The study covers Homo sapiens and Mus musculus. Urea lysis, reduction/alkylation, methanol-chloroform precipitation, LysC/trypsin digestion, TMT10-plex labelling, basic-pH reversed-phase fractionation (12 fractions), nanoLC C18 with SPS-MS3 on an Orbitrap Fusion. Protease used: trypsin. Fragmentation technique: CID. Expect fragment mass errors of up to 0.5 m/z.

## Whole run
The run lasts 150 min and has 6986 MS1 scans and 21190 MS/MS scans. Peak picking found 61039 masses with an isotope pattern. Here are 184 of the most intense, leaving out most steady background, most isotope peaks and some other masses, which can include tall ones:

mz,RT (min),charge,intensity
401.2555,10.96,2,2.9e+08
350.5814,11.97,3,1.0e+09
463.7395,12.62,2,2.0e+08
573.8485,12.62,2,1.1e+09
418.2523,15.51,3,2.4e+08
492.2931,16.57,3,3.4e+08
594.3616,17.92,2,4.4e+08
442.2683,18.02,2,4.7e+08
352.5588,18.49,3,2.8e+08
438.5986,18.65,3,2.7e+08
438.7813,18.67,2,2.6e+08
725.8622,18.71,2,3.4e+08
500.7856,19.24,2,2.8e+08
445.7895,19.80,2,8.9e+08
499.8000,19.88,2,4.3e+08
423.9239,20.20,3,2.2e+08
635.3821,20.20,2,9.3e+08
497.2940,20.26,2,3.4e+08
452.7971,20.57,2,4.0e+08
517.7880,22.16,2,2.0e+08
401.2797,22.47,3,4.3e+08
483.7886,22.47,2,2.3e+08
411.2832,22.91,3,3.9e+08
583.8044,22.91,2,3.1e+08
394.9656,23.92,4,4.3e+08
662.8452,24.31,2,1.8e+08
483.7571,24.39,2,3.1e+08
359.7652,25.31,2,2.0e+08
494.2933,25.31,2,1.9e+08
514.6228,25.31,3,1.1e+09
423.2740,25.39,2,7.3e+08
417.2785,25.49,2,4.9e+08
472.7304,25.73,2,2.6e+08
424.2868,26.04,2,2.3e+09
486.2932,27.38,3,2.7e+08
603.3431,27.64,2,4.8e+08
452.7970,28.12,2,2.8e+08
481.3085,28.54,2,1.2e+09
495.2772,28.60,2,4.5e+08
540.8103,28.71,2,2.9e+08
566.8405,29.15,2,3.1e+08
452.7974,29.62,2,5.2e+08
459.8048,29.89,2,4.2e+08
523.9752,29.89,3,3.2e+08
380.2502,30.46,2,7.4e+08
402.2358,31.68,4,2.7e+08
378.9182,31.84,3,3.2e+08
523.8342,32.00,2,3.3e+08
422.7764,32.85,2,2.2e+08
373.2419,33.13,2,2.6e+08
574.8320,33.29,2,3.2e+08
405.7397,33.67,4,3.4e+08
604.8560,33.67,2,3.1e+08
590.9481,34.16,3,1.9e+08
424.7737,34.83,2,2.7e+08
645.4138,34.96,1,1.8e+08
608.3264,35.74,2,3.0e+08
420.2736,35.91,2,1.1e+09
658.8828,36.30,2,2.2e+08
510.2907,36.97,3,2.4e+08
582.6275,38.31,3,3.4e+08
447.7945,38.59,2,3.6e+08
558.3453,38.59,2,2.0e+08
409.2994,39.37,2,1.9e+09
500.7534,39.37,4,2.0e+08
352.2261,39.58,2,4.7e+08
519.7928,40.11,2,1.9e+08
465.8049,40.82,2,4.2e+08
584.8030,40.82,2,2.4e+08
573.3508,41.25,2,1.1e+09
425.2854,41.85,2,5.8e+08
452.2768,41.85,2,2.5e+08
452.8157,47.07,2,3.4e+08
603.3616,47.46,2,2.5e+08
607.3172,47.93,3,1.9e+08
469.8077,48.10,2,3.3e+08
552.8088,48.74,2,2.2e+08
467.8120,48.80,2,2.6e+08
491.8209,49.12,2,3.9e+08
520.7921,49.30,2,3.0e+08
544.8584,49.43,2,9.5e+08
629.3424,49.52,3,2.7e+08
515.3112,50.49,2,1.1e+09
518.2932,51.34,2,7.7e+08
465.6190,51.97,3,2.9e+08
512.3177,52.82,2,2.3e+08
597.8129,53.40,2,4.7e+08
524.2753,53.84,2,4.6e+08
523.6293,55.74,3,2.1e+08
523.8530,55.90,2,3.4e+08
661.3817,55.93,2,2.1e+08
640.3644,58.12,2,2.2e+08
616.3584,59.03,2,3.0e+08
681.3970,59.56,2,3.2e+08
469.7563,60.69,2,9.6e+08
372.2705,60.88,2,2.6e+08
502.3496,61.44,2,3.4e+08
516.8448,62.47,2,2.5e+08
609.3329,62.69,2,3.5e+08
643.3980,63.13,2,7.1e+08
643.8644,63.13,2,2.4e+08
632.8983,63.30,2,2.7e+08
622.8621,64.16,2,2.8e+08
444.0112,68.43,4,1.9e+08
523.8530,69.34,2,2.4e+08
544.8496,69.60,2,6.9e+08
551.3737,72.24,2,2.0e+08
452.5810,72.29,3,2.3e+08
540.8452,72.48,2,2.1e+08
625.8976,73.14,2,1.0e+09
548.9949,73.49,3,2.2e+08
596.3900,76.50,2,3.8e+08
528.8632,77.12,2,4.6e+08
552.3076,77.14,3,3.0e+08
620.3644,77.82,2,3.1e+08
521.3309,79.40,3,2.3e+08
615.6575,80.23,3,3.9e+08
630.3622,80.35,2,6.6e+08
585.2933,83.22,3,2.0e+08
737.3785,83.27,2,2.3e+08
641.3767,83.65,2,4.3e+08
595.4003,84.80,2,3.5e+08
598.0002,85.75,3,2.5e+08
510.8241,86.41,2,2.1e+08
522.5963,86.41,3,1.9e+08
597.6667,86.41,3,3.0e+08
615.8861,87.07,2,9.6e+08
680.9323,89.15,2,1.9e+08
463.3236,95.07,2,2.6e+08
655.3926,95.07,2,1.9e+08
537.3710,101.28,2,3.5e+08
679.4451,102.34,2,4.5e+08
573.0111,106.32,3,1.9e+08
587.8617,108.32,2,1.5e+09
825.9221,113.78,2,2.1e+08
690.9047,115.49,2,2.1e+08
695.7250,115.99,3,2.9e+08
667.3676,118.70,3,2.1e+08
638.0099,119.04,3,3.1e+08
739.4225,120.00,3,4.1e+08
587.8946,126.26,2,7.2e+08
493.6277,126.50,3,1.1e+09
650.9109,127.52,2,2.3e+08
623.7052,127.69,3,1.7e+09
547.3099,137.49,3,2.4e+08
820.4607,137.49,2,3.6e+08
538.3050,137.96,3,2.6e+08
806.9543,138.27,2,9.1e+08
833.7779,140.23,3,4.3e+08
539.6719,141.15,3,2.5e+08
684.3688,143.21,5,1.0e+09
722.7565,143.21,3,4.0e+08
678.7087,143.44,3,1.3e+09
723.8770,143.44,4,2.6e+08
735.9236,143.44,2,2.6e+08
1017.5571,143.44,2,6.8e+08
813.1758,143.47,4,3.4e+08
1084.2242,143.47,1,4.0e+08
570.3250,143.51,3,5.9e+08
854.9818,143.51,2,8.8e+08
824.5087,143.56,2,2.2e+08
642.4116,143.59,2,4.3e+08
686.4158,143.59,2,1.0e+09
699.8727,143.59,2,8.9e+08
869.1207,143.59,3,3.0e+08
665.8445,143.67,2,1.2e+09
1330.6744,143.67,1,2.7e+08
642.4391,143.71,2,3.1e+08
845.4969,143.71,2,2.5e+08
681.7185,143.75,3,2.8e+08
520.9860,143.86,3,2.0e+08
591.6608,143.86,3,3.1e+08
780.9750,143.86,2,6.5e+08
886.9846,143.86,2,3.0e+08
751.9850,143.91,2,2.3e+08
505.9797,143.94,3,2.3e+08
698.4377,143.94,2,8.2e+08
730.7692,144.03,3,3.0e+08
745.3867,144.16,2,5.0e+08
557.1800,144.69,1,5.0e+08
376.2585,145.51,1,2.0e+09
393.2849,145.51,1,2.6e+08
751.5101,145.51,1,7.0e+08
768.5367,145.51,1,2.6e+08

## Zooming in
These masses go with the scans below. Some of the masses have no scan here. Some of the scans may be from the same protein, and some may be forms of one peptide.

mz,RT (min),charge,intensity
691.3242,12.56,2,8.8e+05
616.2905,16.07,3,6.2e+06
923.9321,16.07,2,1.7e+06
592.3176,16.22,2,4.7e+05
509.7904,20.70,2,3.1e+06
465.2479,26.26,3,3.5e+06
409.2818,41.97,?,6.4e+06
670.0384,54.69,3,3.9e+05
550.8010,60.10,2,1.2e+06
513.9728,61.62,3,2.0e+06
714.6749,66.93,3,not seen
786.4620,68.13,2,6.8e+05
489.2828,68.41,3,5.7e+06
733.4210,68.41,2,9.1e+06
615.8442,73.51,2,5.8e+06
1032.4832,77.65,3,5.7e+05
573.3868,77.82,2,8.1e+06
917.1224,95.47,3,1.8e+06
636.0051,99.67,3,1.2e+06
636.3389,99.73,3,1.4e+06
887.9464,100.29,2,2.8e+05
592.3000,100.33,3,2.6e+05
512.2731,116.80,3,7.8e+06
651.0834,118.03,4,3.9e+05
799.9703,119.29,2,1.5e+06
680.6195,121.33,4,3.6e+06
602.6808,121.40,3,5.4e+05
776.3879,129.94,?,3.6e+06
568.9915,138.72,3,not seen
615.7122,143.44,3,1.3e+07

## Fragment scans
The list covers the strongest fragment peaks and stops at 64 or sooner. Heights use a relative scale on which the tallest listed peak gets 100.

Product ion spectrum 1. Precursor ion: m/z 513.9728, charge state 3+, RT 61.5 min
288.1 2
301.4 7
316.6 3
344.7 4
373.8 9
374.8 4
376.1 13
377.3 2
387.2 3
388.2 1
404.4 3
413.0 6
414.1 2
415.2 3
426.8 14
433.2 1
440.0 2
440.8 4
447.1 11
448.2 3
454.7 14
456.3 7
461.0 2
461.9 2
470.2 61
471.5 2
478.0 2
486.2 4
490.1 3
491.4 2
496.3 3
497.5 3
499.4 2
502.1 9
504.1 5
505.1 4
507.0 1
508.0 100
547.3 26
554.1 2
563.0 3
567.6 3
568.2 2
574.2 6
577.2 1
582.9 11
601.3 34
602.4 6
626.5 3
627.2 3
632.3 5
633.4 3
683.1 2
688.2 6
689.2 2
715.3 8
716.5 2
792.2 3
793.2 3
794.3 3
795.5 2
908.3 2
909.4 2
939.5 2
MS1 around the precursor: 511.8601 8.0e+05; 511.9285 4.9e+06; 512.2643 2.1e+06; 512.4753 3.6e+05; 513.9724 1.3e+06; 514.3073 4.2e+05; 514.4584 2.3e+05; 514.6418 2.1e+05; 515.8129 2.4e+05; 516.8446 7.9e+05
Likeliest peptide: [TMT6plex]-FLPQHSPQK[TMT6plex] [0.99]
Protein: FYVE, RhoGEF and PH domain-containing protein 4 (Fgd4, Q91ZT5)
Peak assignments: 376.1 = y1, 377.3 = y1+i, 426.8 = b5²⁺, 470.2 = b6²⁺, 486.2 = y2-H2O, 490.1 = b2, 504.1 = y2, 508.0 = prec-H2O³⁺, 582.9 = b8²⁺, 601.3 = y3, 602.4 = y3+i, 688.2 = y4, 689.2 = y4+i, 715.3 = b4, 939.5 = b6

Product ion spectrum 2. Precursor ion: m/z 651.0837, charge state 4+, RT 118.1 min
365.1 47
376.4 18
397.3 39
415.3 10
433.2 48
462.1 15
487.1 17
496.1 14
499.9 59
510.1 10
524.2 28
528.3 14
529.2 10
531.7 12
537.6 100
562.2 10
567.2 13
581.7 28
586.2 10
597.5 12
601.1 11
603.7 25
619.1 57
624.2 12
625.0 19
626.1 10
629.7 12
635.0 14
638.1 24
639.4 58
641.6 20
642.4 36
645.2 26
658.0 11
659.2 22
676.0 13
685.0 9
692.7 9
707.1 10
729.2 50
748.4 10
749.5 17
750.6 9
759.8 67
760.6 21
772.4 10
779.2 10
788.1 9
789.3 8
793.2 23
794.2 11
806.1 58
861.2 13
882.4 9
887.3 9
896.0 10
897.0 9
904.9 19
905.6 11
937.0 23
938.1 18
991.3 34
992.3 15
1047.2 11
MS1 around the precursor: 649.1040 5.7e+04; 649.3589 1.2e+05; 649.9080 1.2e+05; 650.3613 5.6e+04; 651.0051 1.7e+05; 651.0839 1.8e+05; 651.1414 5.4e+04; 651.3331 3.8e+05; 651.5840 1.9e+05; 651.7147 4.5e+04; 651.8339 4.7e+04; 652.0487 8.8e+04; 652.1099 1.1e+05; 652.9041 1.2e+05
Likeliest peptide: [TMT6plex]-C[Carbamidomethyl]HSDPPNPHLIIPTPEGFSTR [0.90]
Protein: Mitogen-activated protein kinase kinase kinase 4 (Map3k4, O08648)
Peak assignments: 365.1 = b4²⁺, 397.3 = y7²⁺, 499.9 = b11³⁺, 510.1 = y4, 537.6 = b12³⁺, 567.2 = y5, 586.2 = a3, 692.7 = b10²⁺, 729.2 = b4, 749.5 = b11²⁺, 793.2 = y7, 794.2 = y7+i, 806.1 = b12²⁺, 904.9 = b14²⁺, 937.0 = y17²⁺, 991.3 = y9, 992.3 = y9+i

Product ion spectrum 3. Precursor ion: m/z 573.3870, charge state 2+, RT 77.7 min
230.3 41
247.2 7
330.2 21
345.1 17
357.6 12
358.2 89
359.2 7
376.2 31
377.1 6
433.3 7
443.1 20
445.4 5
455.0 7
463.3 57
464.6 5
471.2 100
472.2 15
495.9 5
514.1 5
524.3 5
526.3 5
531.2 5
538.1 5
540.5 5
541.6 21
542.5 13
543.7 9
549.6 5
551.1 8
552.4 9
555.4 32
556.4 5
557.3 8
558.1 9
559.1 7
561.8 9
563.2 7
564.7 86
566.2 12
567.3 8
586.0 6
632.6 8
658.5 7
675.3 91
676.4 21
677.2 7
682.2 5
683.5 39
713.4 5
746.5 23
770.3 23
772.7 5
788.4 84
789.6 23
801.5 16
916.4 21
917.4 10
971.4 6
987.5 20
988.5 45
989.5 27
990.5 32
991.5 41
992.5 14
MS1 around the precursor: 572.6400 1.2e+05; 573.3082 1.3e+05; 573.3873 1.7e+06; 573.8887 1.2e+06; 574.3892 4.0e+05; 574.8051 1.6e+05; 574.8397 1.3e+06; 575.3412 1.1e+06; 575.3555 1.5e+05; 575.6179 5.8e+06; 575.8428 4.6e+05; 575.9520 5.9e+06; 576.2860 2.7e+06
Likeliest peptide: unknown

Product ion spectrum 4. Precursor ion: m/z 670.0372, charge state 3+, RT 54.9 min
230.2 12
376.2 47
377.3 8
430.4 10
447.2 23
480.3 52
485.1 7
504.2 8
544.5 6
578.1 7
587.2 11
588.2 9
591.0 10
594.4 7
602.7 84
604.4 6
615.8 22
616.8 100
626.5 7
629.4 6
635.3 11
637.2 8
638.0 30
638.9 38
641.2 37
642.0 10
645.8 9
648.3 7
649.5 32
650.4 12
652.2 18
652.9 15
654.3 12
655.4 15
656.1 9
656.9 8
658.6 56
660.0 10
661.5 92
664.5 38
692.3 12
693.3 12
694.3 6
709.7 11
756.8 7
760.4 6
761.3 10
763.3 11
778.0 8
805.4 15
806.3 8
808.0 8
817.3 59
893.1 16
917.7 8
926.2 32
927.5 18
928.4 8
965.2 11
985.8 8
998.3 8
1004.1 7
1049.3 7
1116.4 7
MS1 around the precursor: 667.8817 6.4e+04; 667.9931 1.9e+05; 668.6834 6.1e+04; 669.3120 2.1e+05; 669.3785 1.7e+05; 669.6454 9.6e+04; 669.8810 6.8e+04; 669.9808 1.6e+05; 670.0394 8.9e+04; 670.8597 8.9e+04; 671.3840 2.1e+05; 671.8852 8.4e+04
Likeliest peptide: [TMT6plex]-K[TMT6plex]PC[Carbamidomethyl]DEDLTSQK[TMT6plex] [0.99]
Protein: Disks large homolog 5 (Dlg5, E9Q9R9)
Peak assignments: 376.2 = y1, 377.3 = y1+i, 480.3 = b4²⁺, 504.2 = y2, 602.7 = b6²⁺, 658.6 = b7²⁺, 692.3 = y4, 709.7 = b8²⁺, 805.4 = y5, 806.3 = y5+i, 808.0 = b10-H2O²⁺, 817.3 = b10²⁺, 1049.3 = y7

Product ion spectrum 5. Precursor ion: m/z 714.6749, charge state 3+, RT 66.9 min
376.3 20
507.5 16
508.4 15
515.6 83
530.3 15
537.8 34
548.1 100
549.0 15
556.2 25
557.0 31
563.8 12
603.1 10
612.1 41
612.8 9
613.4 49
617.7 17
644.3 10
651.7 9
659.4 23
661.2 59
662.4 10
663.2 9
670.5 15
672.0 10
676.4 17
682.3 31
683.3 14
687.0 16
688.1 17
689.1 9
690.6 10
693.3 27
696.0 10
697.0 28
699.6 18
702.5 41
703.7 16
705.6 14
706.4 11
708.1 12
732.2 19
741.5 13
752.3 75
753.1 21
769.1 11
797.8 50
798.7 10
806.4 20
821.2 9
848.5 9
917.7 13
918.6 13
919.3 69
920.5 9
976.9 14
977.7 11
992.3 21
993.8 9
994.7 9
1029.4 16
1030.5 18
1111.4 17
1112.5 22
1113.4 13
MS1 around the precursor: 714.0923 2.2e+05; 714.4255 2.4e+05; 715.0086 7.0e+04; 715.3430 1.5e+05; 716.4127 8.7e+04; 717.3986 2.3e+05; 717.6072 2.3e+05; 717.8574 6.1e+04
Likeliest peptide: [TMT6plex]-ENTDTEPSMSC[Carbamidomethyl]IN[Deamidated]GK[TMT6plex] [0.95]
Protein: BTB/POZ domain-containing protein 8 (Btbd8, D3YUB6)
Peak assignments: 376.3 = y1, 548.1 = y3, 549.0 = y3+i, 556.2 = b3-H2O, 563.8 = y8²⁺, 612.1 = y9²⁺, 617.7 = b9²⁺, 644.3 = y4-NH3, 661.2 = y4 or b10²⁺, 741.5 = b11²⁺, 797.8 = b12²⁺, 821.2 = y5, 919.3 = b6, 920.5 = b6+i

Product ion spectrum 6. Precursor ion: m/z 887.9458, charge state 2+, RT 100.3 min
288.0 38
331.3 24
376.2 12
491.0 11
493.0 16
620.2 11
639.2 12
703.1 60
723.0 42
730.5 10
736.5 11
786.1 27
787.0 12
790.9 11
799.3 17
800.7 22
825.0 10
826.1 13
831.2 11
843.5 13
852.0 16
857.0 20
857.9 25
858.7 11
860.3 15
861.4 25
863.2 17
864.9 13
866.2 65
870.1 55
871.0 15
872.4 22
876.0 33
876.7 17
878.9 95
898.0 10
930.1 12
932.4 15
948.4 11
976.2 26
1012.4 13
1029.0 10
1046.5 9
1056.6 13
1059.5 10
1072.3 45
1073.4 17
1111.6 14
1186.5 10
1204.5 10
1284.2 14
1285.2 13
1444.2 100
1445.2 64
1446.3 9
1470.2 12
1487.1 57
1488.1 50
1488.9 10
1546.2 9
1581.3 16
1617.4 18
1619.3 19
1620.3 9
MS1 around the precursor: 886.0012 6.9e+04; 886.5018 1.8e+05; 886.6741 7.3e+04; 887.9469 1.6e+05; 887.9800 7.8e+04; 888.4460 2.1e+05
Likeliest peptide: [TMT6plex]-GTAEDC[Carbamidomethyl]LPIGEDLR [0.99]
Protein: Centrosomal protein of 68 kDa (Cep68, Q8C0D9)
Peak assignments: 288.0 = y2, 703.1 = b5, 799.3 = y7, 863.2 = b6, 878.9 = prec-H2O²⁺, 976.2 = b7, 1072.3 = y9, 1073.4 = b8, 1186.5 = b9

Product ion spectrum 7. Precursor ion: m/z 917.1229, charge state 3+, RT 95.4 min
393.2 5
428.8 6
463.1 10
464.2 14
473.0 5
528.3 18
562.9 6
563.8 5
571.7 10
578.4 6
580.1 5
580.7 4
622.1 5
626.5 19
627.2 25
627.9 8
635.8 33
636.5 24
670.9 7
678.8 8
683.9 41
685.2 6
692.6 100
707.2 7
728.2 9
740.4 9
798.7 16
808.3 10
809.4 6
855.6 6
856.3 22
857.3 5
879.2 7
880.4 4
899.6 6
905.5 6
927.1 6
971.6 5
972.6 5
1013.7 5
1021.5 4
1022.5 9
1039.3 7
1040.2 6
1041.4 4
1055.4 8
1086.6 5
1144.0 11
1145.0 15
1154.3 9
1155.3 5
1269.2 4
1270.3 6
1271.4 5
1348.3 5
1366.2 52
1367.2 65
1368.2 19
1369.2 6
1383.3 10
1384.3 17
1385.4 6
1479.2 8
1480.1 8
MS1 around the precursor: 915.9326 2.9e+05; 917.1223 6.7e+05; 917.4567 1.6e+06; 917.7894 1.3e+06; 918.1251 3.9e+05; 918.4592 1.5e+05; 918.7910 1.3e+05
Likeliest peptide: [TMT6plex]-LTFHGAAQSQLPDDC[Carbamidomethyl]ATEDSK[TMT6plex] [0.99]
Protein: BTB/POZ domain-containing protein 8 (Btbd8, D3YUB6)
Peak assignments: 393.2 = b5²⁺, 428.8 = b6²⁺, 463.1 = y2, 464.2 = b7²⁺, 528.3 = b8²⁺, 571.7 = b9²⁺, 627.2 = b10-NH3²⁺ or b10-H2O²⁺, 635.8 = b10²⁺, 683.9 = y10²⁺, 692.6 = b11²⁺, 707.2 = y4, 728.2 = b4, 740.4 = y11²⁺, 798.7 = b13²⁺, 808.3 = y5, 809.4 = y5+i, 856.3 = b6, 857.3 = b6+i, 879.2 = y6, 880.4 = y6+i, 1039.3 = y7, 1040.2 = y7+i, 1055.4 = b8, 1144.0 = b19²⁺, 1145.0 = y19-NH3²⁺ or y19-H2O²⁺, 1154.3 = y8, 1155.3 = y8+i

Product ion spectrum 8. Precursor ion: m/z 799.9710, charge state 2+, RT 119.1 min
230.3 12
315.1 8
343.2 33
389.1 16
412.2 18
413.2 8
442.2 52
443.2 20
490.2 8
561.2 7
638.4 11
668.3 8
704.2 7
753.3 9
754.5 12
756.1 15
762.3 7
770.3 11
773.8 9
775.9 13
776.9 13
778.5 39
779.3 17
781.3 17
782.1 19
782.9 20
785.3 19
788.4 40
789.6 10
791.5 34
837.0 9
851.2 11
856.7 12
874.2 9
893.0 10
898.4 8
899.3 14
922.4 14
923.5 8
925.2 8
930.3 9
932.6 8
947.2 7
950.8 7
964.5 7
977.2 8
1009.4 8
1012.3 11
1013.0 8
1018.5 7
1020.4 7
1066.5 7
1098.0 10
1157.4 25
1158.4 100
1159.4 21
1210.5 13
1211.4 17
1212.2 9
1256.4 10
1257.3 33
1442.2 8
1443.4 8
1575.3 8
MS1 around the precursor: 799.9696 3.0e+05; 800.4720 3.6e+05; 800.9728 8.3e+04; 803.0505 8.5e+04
Likeliest peptide: [TMT6plex]-IVPQVETVDTLR [0.30] or another sequence or form [0.70]
Protein: Mitogen-activated protein kinase kinase kinase 4 (Map3k4, O08648), if the peptide is right
Peak assignments: 315.1 = a1, 343.2 = b1, 389.1 = y3, 442.2 = b2, 443.2 = b2+i, 704.2 = y6, 932.6 = y8, 1157.4 = y10, 1210.5 = b9, 1256.4 = y11

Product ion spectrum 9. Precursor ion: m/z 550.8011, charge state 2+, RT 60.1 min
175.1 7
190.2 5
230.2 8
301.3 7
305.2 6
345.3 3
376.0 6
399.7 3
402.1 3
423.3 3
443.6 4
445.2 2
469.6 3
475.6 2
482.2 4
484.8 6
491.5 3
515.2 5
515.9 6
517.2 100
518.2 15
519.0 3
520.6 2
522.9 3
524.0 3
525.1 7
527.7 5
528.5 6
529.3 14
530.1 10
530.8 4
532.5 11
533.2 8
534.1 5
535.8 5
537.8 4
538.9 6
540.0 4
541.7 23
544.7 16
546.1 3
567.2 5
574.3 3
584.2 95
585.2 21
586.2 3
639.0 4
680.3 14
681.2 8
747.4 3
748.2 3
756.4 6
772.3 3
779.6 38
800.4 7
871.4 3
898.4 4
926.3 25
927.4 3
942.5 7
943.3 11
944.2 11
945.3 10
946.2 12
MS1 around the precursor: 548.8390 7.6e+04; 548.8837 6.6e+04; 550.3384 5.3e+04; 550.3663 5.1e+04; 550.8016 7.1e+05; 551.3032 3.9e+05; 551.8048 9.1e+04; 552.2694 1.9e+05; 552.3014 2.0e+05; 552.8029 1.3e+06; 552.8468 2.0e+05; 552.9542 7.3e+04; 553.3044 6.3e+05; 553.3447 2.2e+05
Likeliest peptide: [TMT6plex]-ATDYVFR [0.98]
Protein: Small G protein signaling modulator 1 (Sgsm1, Q8BPQ7) (or a close relative)
Peak assignments: 175.1 = y1, 301.3 = b1, 402.1 = b2, 517.2 = b3, 518.2 = b3+i, 541.7 = prec-H2O²⁺, 584.2 = y4, 585.2 = y4+i, 680.3 = b4, 779.6 = b5, 800.4 = y6, 926.3 = b6, 927.4 = b6+i

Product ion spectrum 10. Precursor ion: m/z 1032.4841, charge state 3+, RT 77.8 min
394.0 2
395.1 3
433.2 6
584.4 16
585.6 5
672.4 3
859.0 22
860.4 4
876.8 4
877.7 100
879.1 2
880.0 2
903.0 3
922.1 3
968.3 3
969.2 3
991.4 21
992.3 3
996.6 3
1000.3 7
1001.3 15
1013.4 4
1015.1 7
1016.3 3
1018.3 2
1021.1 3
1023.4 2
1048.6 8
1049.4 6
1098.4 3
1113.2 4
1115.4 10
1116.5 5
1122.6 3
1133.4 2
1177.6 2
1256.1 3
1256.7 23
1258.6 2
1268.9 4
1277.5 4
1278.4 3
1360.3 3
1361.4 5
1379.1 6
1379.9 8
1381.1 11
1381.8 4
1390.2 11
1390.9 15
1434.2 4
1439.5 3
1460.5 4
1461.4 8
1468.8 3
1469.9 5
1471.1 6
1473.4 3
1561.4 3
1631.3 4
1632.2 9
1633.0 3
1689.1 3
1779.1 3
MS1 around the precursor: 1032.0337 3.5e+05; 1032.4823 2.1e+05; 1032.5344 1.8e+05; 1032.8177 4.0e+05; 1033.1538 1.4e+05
Likeliest peptide: [TMT6plex]-SPQGSSESTSSDK[TMT6plex]EDDEATDYVFR [0.90]
Protein: Small G protein signaling modulator 1 (Sgsm1, Q8BPQ7)
Peak assignments: 584.4 = y4, 585.6 = y4+i, 859.0 = y12²⁺, 991.4 = b15²⁺, 1048.6 = b16²⁺, 1098.4 = y9-NH3, 1113.2 = b17²⁺, 1115.4 = y9, 1116.5 = y9+i, 1177.6 = b10, 1256.7 = b20²⁺, 1277.5 = y21²⁺, 1381.1 = y23-H2O²⁺, 1390.2 = y23²⁺, 1461.4 = b23²⁺

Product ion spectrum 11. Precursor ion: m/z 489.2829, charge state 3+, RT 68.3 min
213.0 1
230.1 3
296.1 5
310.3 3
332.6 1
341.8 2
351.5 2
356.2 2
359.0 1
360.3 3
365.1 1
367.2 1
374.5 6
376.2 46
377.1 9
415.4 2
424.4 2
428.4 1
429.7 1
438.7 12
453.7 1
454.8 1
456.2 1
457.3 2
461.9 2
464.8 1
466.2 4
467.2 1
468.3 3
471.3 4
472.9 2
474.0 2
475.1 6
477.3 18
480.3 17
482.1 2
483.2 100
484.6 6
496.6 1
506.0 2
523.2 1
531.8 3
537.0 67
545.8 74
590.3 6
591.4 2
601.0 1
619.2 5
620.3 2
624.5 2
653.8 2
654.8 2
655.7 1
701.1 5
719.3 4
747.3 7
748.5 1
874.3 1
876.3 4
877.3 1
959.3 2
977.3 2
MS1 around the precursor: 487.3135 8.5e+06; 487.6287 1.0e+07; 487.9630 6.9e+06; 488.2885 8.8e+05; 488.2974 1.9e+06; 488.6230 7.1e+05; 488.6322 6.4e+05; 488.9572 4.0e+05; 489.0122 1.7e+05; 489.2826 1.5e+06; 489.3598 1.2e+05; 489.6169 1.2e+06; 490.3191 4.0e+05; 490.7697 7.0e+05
Likeliest peptide: [TMT6plex]-M[Oxidation]ELQETIK[TMT6plex] [0.99]
Protein: NADH dehydrogenase [ubiquinone] 1 alpha subcomplex subunit 6 (Ndufa6, Q9CQZ5)
Peak assignments: 360.3 = y4²⁺, 376.2 = y1, 438.7 = b5²⁺, 471.3 = y2-H2O, 480.3 = b6-H2O²⁺, 483.2 = prec-H2O³⁺, 506.0 = b2, 537.0 = b7-H2O²⁺, 545.8 = b7²⁺, 590.3 = y3, 591.4 = y3+i, 619.2 = b3, 620.3 = b3+i, 719.3 = y4, 747.3 = b4, 876.3 = b5, 877.3 = b5+i, 977.3 = b6

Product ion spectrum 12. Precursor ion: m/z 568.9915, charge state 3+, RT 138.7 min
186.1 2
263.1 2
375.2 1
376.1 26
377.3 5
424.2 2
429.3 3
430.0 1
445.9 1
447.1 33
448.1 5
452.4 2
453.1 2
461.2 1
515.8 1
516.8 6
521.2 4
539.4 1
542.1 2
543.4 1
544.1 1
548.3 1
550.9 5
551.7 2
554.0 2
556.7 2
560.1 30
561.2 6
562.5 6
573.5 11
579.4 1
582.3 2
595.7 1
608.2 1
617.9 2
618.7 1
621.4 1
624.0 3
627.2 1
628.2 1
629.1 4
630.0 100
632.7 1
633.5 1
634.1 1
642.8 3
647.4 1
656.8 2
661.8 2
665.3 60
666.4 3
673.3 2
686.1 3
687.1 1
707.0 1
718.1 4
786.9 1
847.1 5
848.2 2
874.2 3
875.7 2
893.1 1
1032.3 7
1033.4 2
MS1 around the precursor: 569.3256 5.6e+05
Likeliest peptide: [TMT6plex]-MDELEGQLLAK[TMT6plex] [0.99]
Protein: Pentraxin (PTX) domain-containing protein (Nptxr, Q3UH69)
Peak assignments: 376.1 = y1, 377.3 = y1+i, 424.2 = b5²⁺, 447.1 = y2, 550.9 = y8²⁺, 560.1 = y3, 561.2 = y3+i, 573.5 = b8²⁺, 630.0 = b9²⁺, 665.3 = b10²⁺, 673.3 = y4, 718.1 = b4, 847.1 = b5, 848.2 = b5+i, 1032.3 = b7, 1033.4 = b7+i

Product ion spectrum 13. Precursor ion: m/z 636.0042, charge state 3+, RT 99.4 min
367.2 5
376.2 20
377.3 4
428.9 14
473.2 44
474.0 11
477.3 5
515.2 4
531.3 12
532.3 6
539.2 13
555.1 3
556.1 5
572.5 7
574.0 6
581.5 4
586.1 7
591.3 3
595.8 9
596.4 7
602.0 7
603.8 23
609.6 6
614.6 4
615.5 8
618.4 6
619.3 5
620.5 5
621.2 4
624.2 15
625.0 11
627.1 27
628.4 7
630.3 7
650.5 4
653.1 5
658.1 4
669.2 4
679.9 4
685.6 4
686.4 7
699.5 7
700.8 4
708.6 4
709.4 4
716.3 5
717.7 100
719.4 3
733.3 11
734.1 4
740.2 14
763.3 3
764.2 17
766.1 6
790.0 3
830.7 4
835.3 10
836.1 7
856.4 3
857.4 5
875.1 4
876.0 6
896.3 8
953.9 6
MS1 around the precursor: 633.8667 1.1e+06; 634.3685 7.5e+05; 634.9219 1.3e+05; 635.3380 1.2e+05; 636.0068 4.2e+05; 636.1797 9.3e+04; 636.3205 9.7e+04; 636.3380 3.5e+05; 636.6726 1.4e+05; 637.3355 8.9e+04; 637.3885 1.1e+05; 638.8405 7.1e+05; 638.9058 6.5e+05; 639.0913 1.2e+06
Likeliest peptide: [TMT6plex]-SILNSMDAENEPK[TMT6plex] [0.99]
Protein: Ubiquitin-protein ligase E3B (Ube3b, Q9ES34)
Peak assignments: 376.2 = y1, 377.3 = y1+i, 473.2 = y2, 474.0 = y2+i, 531.3 = b8²⁺, 595.8 = b9²⁺, 717.7 = b11²⁺

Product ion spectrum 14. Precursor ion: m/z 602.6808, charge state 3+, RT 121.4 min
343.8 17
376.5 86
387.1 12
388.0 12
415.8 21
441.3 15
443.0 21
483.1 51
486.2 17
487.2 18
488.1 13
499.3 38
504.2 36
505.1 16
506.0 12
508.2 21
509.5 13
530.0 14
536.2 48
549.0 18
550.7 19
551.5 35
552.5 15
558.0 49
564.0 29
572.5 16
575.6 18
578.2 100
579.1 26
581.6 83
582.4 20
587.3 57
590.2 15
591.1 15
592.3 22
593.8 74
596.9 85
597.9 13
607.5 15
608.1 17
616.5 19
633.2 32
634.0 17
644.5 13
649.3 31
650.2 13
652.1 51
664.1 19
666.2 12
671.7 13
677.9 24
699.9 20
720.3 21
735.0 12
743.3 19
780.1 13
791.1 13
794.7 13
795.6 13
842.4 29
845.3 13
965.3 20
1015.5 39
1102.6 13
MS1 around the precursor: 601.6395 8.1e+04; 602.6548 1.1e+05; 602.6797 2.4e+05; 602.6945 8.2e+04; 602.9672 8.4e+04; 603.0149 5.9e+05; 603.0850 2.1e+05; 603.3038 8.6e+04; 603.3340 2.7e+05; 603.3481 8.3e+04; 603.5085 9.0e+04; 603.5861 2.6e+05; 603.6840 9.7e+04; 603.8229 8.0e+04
Likeliest peptide: [TMT6plex]-LESLETLSAEQK[TMT6plex] [0.99]
Protein: WD repeat-containing protein 35 (Wdr35, Q8BND3)
Peak assignments: 376.5 = y1, 486.2 = y2-H2O, 499.3 = b7-H2O²⁺, 504.2 = y2, 505.1 = y2+i, 508.2 = b7²⁺, 551.5 = b8²⁺, 578.2 = b9-H2O²⁺, 587.3 = b9²⁺, 596.9 = prec-H2O³⁺, 633.2 = y3, 634.0 = y3+i, 652.1 = b10²⁺, 1015.5 = b7, 1102.6 = b8

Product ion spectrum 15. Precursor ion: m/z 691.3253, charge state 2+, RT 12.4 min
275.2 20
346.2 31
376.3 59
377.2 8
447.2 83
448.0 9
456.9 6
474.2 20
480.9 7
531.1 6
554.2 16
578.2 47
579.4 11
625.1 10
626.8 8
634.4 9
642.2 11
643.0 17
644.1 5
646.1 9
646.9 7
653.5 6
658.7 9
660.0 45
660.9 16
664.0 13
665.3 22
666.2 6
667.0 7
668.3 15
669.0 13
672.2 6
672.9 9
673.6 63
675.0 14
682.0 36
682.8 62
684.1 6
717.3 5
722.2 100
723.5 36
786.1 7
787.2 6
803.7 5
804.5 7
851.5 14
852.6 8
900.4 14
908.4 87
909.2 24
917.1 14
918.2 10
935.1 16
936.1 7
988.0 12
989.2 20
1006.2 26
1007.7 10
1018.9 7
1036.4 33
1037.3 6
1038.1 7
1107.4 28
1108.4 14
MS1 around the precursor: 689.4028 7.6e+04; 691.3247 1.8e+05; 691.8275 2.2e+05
Likeliest peptide: NC[Carbamidomethyl]AQGEGSMAK[TMT6plex] [0.99]
Protein: (E3-independent) E2 ubiquitin-conjugating enzyme UBE2O (Ube2o, Q6ZPJ3)
Peak assignments: 275.2 = b2, 346.2 = b3, 376.3 = y1, 377.2 = y1+i, 447.2 = y2, 448.0 = y2+i, 456.9 = b4-NH3, 474.2 = b4, 531.1 = b5, 554.2 = y9²⁺, 578.2 = y3, 579.4 = y3+i, 634.4 = y10²⁺, 642.2 = b6-H2O, 643.0 = b6-NH3, 644.1 = b6-NH3+i, 660.0 = b6, 660.9 = b6+i, 665.3 = y4, 666.2 = y4+i, 682.0 = prec-H2O²⁺, 717.3 = b7, 722.2 = y5, 786.1 = b8-H2O, 851.5 = y6, 852.6 = y6+i, 908.4 = y7, 909.2 = y7+i, 917.1 = b9-H2O, 935.1 = b9, 936.1 = b9+i, 989.2 = b10-NH3, 1006.2 = b10, 1036.4 = y8, 1037.3 = y8+i, 1107.4 = y9, 1108.4 = y9+i

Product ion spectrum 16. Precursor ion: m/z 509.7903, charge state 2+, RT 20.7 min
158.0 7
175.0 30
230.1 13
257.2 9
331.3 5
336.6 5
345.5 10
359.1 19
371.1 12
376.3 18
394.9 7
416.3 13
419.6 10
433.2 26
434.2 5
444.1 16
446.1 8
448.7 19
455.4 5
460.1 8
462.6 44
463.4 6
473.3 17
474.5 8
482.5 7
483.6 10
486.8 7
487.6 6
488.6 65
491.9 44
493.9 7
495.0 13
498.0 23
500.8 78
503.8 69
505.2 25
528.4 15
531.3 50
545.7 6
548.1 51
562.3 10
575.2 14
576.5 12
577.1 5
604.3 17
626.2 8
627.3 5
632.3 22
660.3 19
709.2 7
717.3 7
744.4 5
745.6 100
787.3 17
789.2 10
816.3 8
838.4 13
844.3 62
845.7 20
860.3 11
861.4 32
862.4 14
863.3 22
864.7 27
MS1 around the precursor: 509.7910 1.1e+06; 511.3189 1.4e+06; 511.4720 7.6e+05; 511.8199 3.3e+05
Likeliest peptide: [TMT6plex]-EESGLVR [0.99]
Protein: Large ribosomal subunit protein uL10m (Mrpl10, Q3TBW2)
Peak assignments: 158.0 = y1-NH3, 175.0 = y1, 257.2 = y2-NH3 or y5-H2O²⁺, 359.1 = b1, 444.1 = y4, 500.8 = prec-H2O²⁺, 531.3 = y5, 575.2 = b3, 604.3 = a4, 632.3 = b4, 660.3 = y6, 717.3 = a5, 844.3 = b6

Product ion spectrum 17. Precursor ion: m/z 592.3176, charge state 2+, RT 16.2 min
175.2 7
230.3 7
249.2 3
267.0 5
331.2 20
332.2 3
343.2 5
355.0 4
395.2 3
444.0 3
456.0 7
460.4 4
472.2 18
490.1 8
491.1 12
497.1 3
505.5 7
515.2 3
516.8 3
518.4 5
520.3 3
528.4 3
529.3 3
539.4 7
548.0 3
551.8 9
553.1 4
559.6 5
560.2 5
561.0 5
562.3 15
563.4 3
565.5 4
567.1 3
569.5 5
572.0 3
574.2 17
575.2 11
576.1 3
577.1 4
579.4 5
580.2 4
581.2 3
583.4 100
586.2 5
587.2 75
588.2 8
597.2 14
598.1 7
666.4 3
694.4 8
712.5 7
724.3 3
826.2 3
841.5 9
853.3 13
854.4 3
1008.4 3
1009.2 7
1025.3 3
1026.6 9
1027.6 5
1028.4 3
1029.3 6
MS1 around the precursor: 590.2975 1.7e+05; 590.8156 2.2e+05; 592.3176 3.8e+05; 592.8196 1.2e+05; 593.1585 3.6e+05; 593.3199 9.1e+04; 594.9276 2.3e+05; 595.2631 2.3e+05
Likeliest peptide: [TMT6plex]-ETHPDSLR [0.80] or another sequence or form [0.20]
Protein: Nucleoside diphosphate kinase homolog 5 (Nme5, Q99MH5), if the peptide is right
Peak assignments: 175.2 = y1, 331.2 = a1, 472.2 = y4-H2O, 490.1 = y4, 583.4 = prec-H2O²⁺, 587.2 = y5, 588.2 = y5+i, 597.2 = b3, 598.1 = b3+i, 694.4 = b4, 724.3 = y6

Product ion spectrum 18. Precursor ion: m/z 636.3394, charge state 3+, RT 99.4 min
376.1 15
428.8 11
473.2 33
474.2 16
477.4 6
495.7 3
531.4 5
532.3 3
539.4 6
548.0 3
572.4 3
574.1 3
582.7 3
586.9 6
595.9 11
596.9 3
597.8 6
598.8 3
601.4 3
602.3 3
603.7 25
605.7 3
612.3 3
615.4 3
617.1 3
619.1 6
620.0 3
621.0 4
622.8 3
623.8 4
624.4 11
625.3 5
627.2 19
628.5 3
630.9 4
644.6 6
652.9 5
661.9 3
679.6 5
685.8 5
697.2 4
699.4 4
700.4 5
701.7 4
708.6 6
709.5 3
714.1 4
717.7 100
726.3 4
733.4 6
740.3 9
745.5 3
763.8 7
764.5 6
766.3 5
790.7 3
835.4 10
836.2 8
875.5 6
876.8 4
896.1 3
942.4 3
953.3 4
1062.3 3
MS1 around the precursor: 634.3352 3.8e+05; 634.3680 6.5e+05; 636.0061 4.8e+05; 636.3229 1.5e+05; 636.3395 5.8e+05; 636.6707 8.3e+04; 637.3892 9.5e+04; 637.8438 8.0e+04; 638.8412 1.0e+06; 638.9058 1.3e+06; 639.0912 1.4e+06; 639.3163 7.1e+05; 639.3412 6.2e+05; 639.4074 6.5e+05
Likeliest peptide: [TMT6plex]-SILNSMDAENEPK[TMT6plex] isolated at M+1 [0.80] or another sequence or form [0.20]
Protein: Ubiquitin-protein ligase E3B (Ube3b, Q9ES34), if the peptide is right
Peak assignments: 376.1 = y1, 473.2 = y2, 595.9 = b9²⁺, 602.3 = y3, 717.7 = b11²⁺

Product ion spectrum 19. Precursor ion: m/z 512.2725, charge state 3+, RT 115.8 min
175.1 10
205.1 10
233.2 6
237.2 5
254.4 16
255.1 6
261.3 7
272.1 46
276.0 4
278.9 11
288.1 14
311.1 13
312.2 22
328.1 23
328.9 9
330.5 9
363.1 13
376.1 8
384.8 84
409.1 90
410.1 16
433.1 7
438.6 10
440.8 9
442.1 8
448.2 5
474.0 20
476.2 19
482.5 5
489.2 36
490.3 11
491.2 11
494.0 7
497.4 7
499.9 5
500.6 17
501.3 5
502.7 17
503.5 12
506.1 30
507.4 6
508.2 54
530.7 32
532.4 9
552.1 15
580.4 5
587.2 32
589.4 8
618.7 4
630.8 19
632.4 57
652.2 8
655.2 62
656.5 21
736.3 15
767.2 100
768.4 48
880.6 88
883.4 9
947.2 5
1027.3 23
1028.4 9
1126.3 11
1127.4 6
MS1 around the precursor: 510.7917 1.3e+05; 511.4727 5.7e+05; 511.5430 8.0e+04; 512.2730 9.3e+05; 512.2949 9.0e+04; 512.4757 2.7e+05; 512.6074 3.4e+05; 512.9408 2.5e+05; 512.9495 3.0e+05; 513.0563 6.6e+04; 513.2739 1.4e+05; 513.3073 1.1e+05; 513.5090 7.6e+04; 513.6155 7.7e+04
Likeliest peptide: [TMT6plex]-C[Carbamidomethyl]VYDLFVHPR [0.99]
Protein: Histone-lysine N-methyltransferase SETD7 (Setd7, Q8VHL1)
Peak assignments: 175.1 = y1, 205.1 = y3²⁺, 272.1 = y2, 328.1 = y5²⁺, 384.8 = y6²⁺, 409.1 = y3, 410.1 = y3+i, 433.1 = y7-H2O²⁺, 440.8 = b5²⁺, 442.1 = y7²⁺, 489.2 = b2, 490.3 = b2+i, 491.2 = y4-NH3, 508.2 = y4, 632.4 = b8²⁺, 652.2 = b3, 655.2 = y5, 767.2 = b4, 883.4 = y7, 1027.3 = b6, 1028.4 = b6+i, 1126.3 = b7, 1127.4 = b7+i

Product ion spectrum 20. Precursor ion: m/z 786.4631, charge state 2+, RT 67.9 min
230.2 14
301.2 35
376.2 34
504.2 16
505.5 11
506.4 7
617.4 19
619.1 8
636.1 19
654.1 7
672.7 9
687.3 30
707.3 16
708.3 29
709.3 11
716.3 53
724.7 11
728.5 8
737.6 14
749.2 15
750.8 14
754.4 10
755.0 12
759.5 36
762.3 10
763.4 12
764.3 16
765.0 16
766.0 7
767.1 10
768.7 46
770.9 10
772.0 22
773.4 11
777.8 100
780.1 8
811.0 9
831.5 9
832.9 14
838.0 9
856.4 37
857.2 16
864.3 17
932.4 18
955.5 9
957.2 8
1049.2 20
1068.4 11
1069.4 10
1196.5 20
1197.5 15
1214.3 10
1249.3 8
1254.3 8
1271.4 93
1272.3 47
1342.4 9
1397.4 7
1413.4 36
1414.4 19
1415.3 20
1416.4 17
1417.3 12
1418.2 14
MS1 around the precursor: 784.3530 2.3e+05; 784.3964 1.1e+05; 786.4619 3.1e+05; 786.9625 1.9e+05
Likeliest peptide: [TMT6plex]-APNQTDVLQK[TMT6plex] [0.99]
Protein: Interferon-induced protein with tetratricopeptide repeats 3 (Ifit3, Q64345)
Peak assignments: 301.2 = b1, 376.2 = y1, 504.2 = y2, 617.4 = y3, 716.3 = y4, 777.8 = prec-H2O²⁺, 831.5 = y5, 856.4 = b6, 857.2 = b6+i, 932.4 = y6, 955.5 = b7, 1068.4 = b8, 1196.5 = b9, 1197.5 = b9+i, 1271.4 = y9, 1272.3 = y9+i

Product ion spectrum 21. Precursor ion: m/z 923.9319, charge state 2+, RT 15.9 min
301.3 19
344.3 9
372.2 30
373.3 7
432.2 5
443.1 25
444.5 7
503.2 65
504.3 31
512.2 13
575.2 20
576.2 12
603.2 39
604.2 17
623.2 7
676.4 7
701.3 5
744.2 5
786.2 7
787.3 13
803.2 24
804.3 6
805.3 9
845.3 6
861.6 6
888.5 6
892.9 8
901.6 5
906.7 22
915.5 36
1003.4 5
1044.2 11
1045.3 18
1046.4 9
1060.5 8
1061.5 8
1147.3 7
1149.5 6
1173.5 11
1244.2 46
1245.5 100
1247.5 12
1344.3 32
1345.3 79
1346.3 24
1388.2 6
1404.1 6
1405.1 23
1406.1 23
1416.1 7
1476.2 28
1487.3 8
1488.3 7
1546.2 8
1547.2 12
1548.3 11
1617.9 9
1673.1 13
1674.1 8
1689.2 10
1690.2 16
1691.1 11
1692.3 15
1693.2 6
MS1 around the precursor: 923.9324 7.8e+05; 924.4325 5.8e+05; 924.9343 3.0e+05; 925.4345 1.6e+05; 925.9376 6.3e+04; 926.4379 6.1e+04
Likeliest peptide: [TMT6plex]-AAAC[Carbamidomethyl]PSGAEQGDAAGER [0.99]
Protein: Pentraxin (PTX) domain-containing protein (Nptxr, Q3UH69)
Peak assignments: 301.3 = b1, 344.3 = a2, 372.2 = b2, 373.3 = b2+i, 432.2 = y4, 443.1 = b3, 503.2 = y5, 575.2 = a4, 603.2 = b4, 604.2 = b4+i, 786.2 = y8-NH3, 787.3 = b6, 803.2 = y8, 804.3 = y8+i, 1003.4 = y10, 1044.2 = b9, 1060.5 = y11, 1147.3 = y12, 1244.2 = y13, 1344.3 = b12

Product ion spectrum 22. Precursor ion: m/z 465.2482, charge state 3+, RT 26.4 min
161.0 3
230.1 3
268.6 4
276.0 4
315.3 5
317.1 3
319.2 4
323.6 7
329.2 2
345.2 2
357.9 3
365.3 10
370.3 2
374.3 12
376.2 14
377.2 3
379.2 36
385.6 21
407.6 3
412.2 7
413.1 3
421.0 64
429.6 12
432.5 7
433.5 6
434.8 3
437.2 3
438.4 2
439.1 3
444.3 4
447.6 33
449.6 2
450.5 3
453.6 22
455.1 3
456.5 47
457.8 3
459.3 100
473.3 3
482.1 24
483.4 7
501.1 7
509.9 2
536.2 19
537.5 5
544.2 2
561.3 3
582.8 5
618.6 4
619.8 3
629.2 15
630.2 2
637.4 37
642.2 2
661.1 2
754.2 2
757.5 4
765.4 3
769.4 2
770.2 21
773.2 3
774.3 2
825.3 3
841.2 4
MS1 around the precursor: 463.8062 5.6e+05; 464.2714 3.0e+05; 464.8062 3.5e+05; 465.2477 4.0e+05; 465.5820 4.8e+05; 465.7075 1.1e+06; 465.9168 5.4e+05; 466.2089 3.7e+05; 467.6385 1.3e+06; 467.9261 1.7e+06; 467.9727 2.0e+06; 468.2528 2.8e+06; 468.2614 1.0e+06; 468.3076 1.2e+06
Likeliest peptide: [TMT6plex]-DHFQTC[Carbamidomethyl]K[TMT6plex] [0.99]
Protein: Repulsive guidance molecule A (Rgma, Q6PCX7) (or a close relative)
Peak assignments: 317.1 = a1, 345.2 = b1, 374.3 = y4-H2O²⁺, 376.2 = y1, 377.2 = y1+i, 379.2 = b4²⁺, 429.6 = b5²⁺, 447.6 = y5-H2O²⁺, 456.5 = y5²⁺, 459.3 = prec-H2O³⁺, 482.1 = b2, 536.2 = y2, 629.2 = b3, 630.2 = b3+i, 637.4 = y3, 765.4 = y4

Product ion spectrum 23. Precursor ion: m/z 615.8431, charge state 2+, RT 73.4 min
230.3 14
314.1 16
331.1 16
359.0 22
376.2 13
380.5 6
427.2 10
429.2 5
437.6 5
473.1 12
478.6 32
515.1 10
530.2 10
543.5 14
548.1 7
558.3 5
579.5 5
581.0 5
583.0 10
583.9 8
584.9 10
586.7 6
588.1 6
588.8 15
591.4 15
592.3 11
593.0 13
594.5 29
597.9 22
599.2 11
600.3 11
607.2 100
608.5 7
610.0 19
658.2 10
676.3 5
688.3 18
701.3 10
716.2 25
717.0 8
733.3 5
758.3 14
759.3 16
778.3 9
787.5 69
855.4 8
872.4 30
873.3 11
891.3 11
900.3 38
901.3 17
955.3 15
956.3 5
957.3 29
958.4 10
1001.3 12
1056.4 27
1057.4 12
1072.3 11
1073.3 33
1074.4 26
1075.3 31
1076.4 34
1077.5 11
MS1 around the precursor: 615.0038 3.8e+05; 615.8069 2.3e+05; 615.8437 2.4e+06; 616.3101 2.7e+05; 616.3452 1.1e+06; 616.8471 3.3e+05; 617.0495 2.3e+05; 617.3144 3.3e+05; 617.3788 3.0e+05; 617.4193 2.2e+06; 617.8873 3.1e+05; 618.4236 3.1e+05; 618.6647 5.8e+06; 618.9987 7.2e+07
Likeliest peptide: [TMT6plex]-ENGWAIGVR [0.99]
Protein: Threonine synthase-like 1 (Thnsl1, Q8BH55)
Peak assignments: 331.1 = y3 or a1, 359.0 = b1, 473.1 = b2, 515.1 = y5, 530.2 = b3, 607.2 = prec-H2O²⁺, 701.3 = y6, 716.2 = b4, 717.0 = b4+i, 758.3 = y7, 759.3 = a5, 855.4 = y8-NH3, 872.4 = y8, 873.3 = y8+i, 900.3 = b6, 901.3 = b6+i, 957.3 = b7, 958.4 = b7+i, 1056.4 = b8, 1057.4 = b8+i

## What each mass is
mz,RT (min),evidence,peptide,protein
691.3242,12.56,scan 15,NC[Carbamidomethyl]AQGEGSMAK[TMT6plex],Ube2o
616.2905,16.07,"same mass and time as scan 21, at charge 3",[TMT6plex]-AAAC[Carbamidomethyl]PSGAEQGDAAGER,Nptxr
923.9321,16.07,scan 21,[TMT6plex]-AAAC[Carbamidomethyl]PSGAEQGDAAGER,Nptxr
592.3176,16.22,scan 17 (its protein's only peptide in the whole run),[TMT6plex]-ETHPDSLR (uncertain),"Nme5, if the peptide is right (rests on one peptide)"
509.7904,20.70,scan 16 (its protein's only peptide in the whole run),[TMT6plex]-EESGLVR,Mrpl10 (rests on one peptide)
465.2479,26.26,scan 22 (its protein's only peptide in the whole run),[TMT6plex]-DHFQTC[Carbamidomethyl]K[TMT6plex],Rgma (or a close relative) (rests on one peptide)
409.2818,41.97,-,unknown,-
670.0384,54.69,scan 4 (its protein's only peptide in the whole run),[TMT6plex]-K[TMT6plex]PC[Carbamidomethyl]DEDLTSQK[TMT6plex],Dlg5 (rests on one peptide)
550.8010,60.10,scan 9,[TMT6plex]-ATDYVFR,Sgsm1 (or a close relative)
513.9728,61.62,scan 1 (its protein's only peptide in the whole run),[TMT6plex]-FLPQHSPQK[TMT6plex],Fgd4 (rests on one peptide)
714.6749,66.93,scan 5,[TMT6plex]-ENTDTEPSMSC[Carbamidomethyl]IN[Deamidated]GK[TMT6plex],Btbd8
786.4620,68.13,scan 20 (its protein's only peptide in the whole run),[TMT6plex]-APNQTDVLQK[TMT6plex],Ifit3 (rests on one peptide)
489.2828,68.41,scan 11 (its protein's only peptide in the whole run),[TMT6plex]-M[Oxidation]ELQETIK[TMT6plex],Ndufa6 (rests on one peptide)
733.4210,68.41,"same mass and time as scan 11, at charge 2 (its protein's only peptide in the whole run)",[TMT6plex]-M[Oxidation]ELQETIK[TMT6plex],Ndufa6 (rests on one peptide)
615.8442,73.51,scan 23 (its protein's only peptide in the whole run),[TMT6plex]-ENGWAIGVR,Thnsl1 (rests on one peptide)
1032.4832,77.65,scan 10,[TMT6plex]-SPQGSSESTSSDK[TMT6plex]EDDEATDYVFR,Sgsm1
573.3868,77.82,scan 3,unknown,-
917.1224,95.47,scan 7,[TMT6plex]-LTFHGAAQSQLPDDC[Carbamidomethyl]ATEDSK[TMT6plex],Btbd8
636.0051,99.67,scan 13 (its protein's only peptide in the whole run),[TMT6plex]-SILNSMDAENEPK[TMT6plex],Ube3b (rests on one peptide)
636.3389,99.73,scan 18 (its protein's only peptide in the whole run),[TMT6plex]-SILNSMDAENEPK[TMT6plex] isolated at M+1 (uncertain),"Ube3b, if the peptide is right (rests on one peptide)"
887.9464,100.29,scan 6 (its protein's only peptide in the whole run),[TMT6plex]-GTAEDC[Carbamidomethyl]LPIGEDLR,Cep68 (rests on one peptide)
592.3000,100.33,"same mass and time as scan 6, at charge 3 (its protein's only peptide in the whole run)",[TMT6plex]-GTAEDC[Carbamidomethyl]LPIGEDLR,Cep68 (rests on one peptide)
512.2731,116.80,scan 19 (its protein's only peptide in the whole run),[TMT6plex]-C[Carbamidomethyl]VYDLFVHPR,Setd7 (rests on one peptide)
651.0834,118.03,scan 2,[TMT6plex]-C[Carbamidomethyl]HSDPPNPHLIIPTPEGFSTR,Map3k4
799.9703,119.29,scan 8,[TMT6plex]-IVPQVETVDTLR (only a guess),"Map3k4, if the peptide is right"
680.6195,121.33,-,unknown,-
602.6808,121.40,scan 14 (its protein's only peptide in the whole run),[TMT6plex]-LESLETLSAEQK[TMT6plex],Wdr35 (rests on one peptide)
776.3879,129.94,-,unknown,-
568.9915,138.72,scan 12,[TMT6plex]-MDELEGQLLAK[TMT6plex],Nptxr
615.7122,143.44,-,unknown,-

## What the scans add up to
- Scans 5 and 7: 2 peptides of BTB/POZ domain-containing protein 8 (Btbd8, D3YUB6). These scans cover residues 1094-1108 and 1130-1150 of its 1751 residues.
- Scans 9 and 10: 2 peptides of Small G protein signaling modulator 1 (Sgsm1, Q8BPQ7). These scans cover residues 397-420 of its 1093 residues. 1 of the peptides could also come from a close relative.
- Scans 12 and 21: 2 peptides of Pentraxin (PTX) domain-containing protein (Nptxr, Q3UH69). These scans cover residues 160-176 and 289-299 of its 554 residues.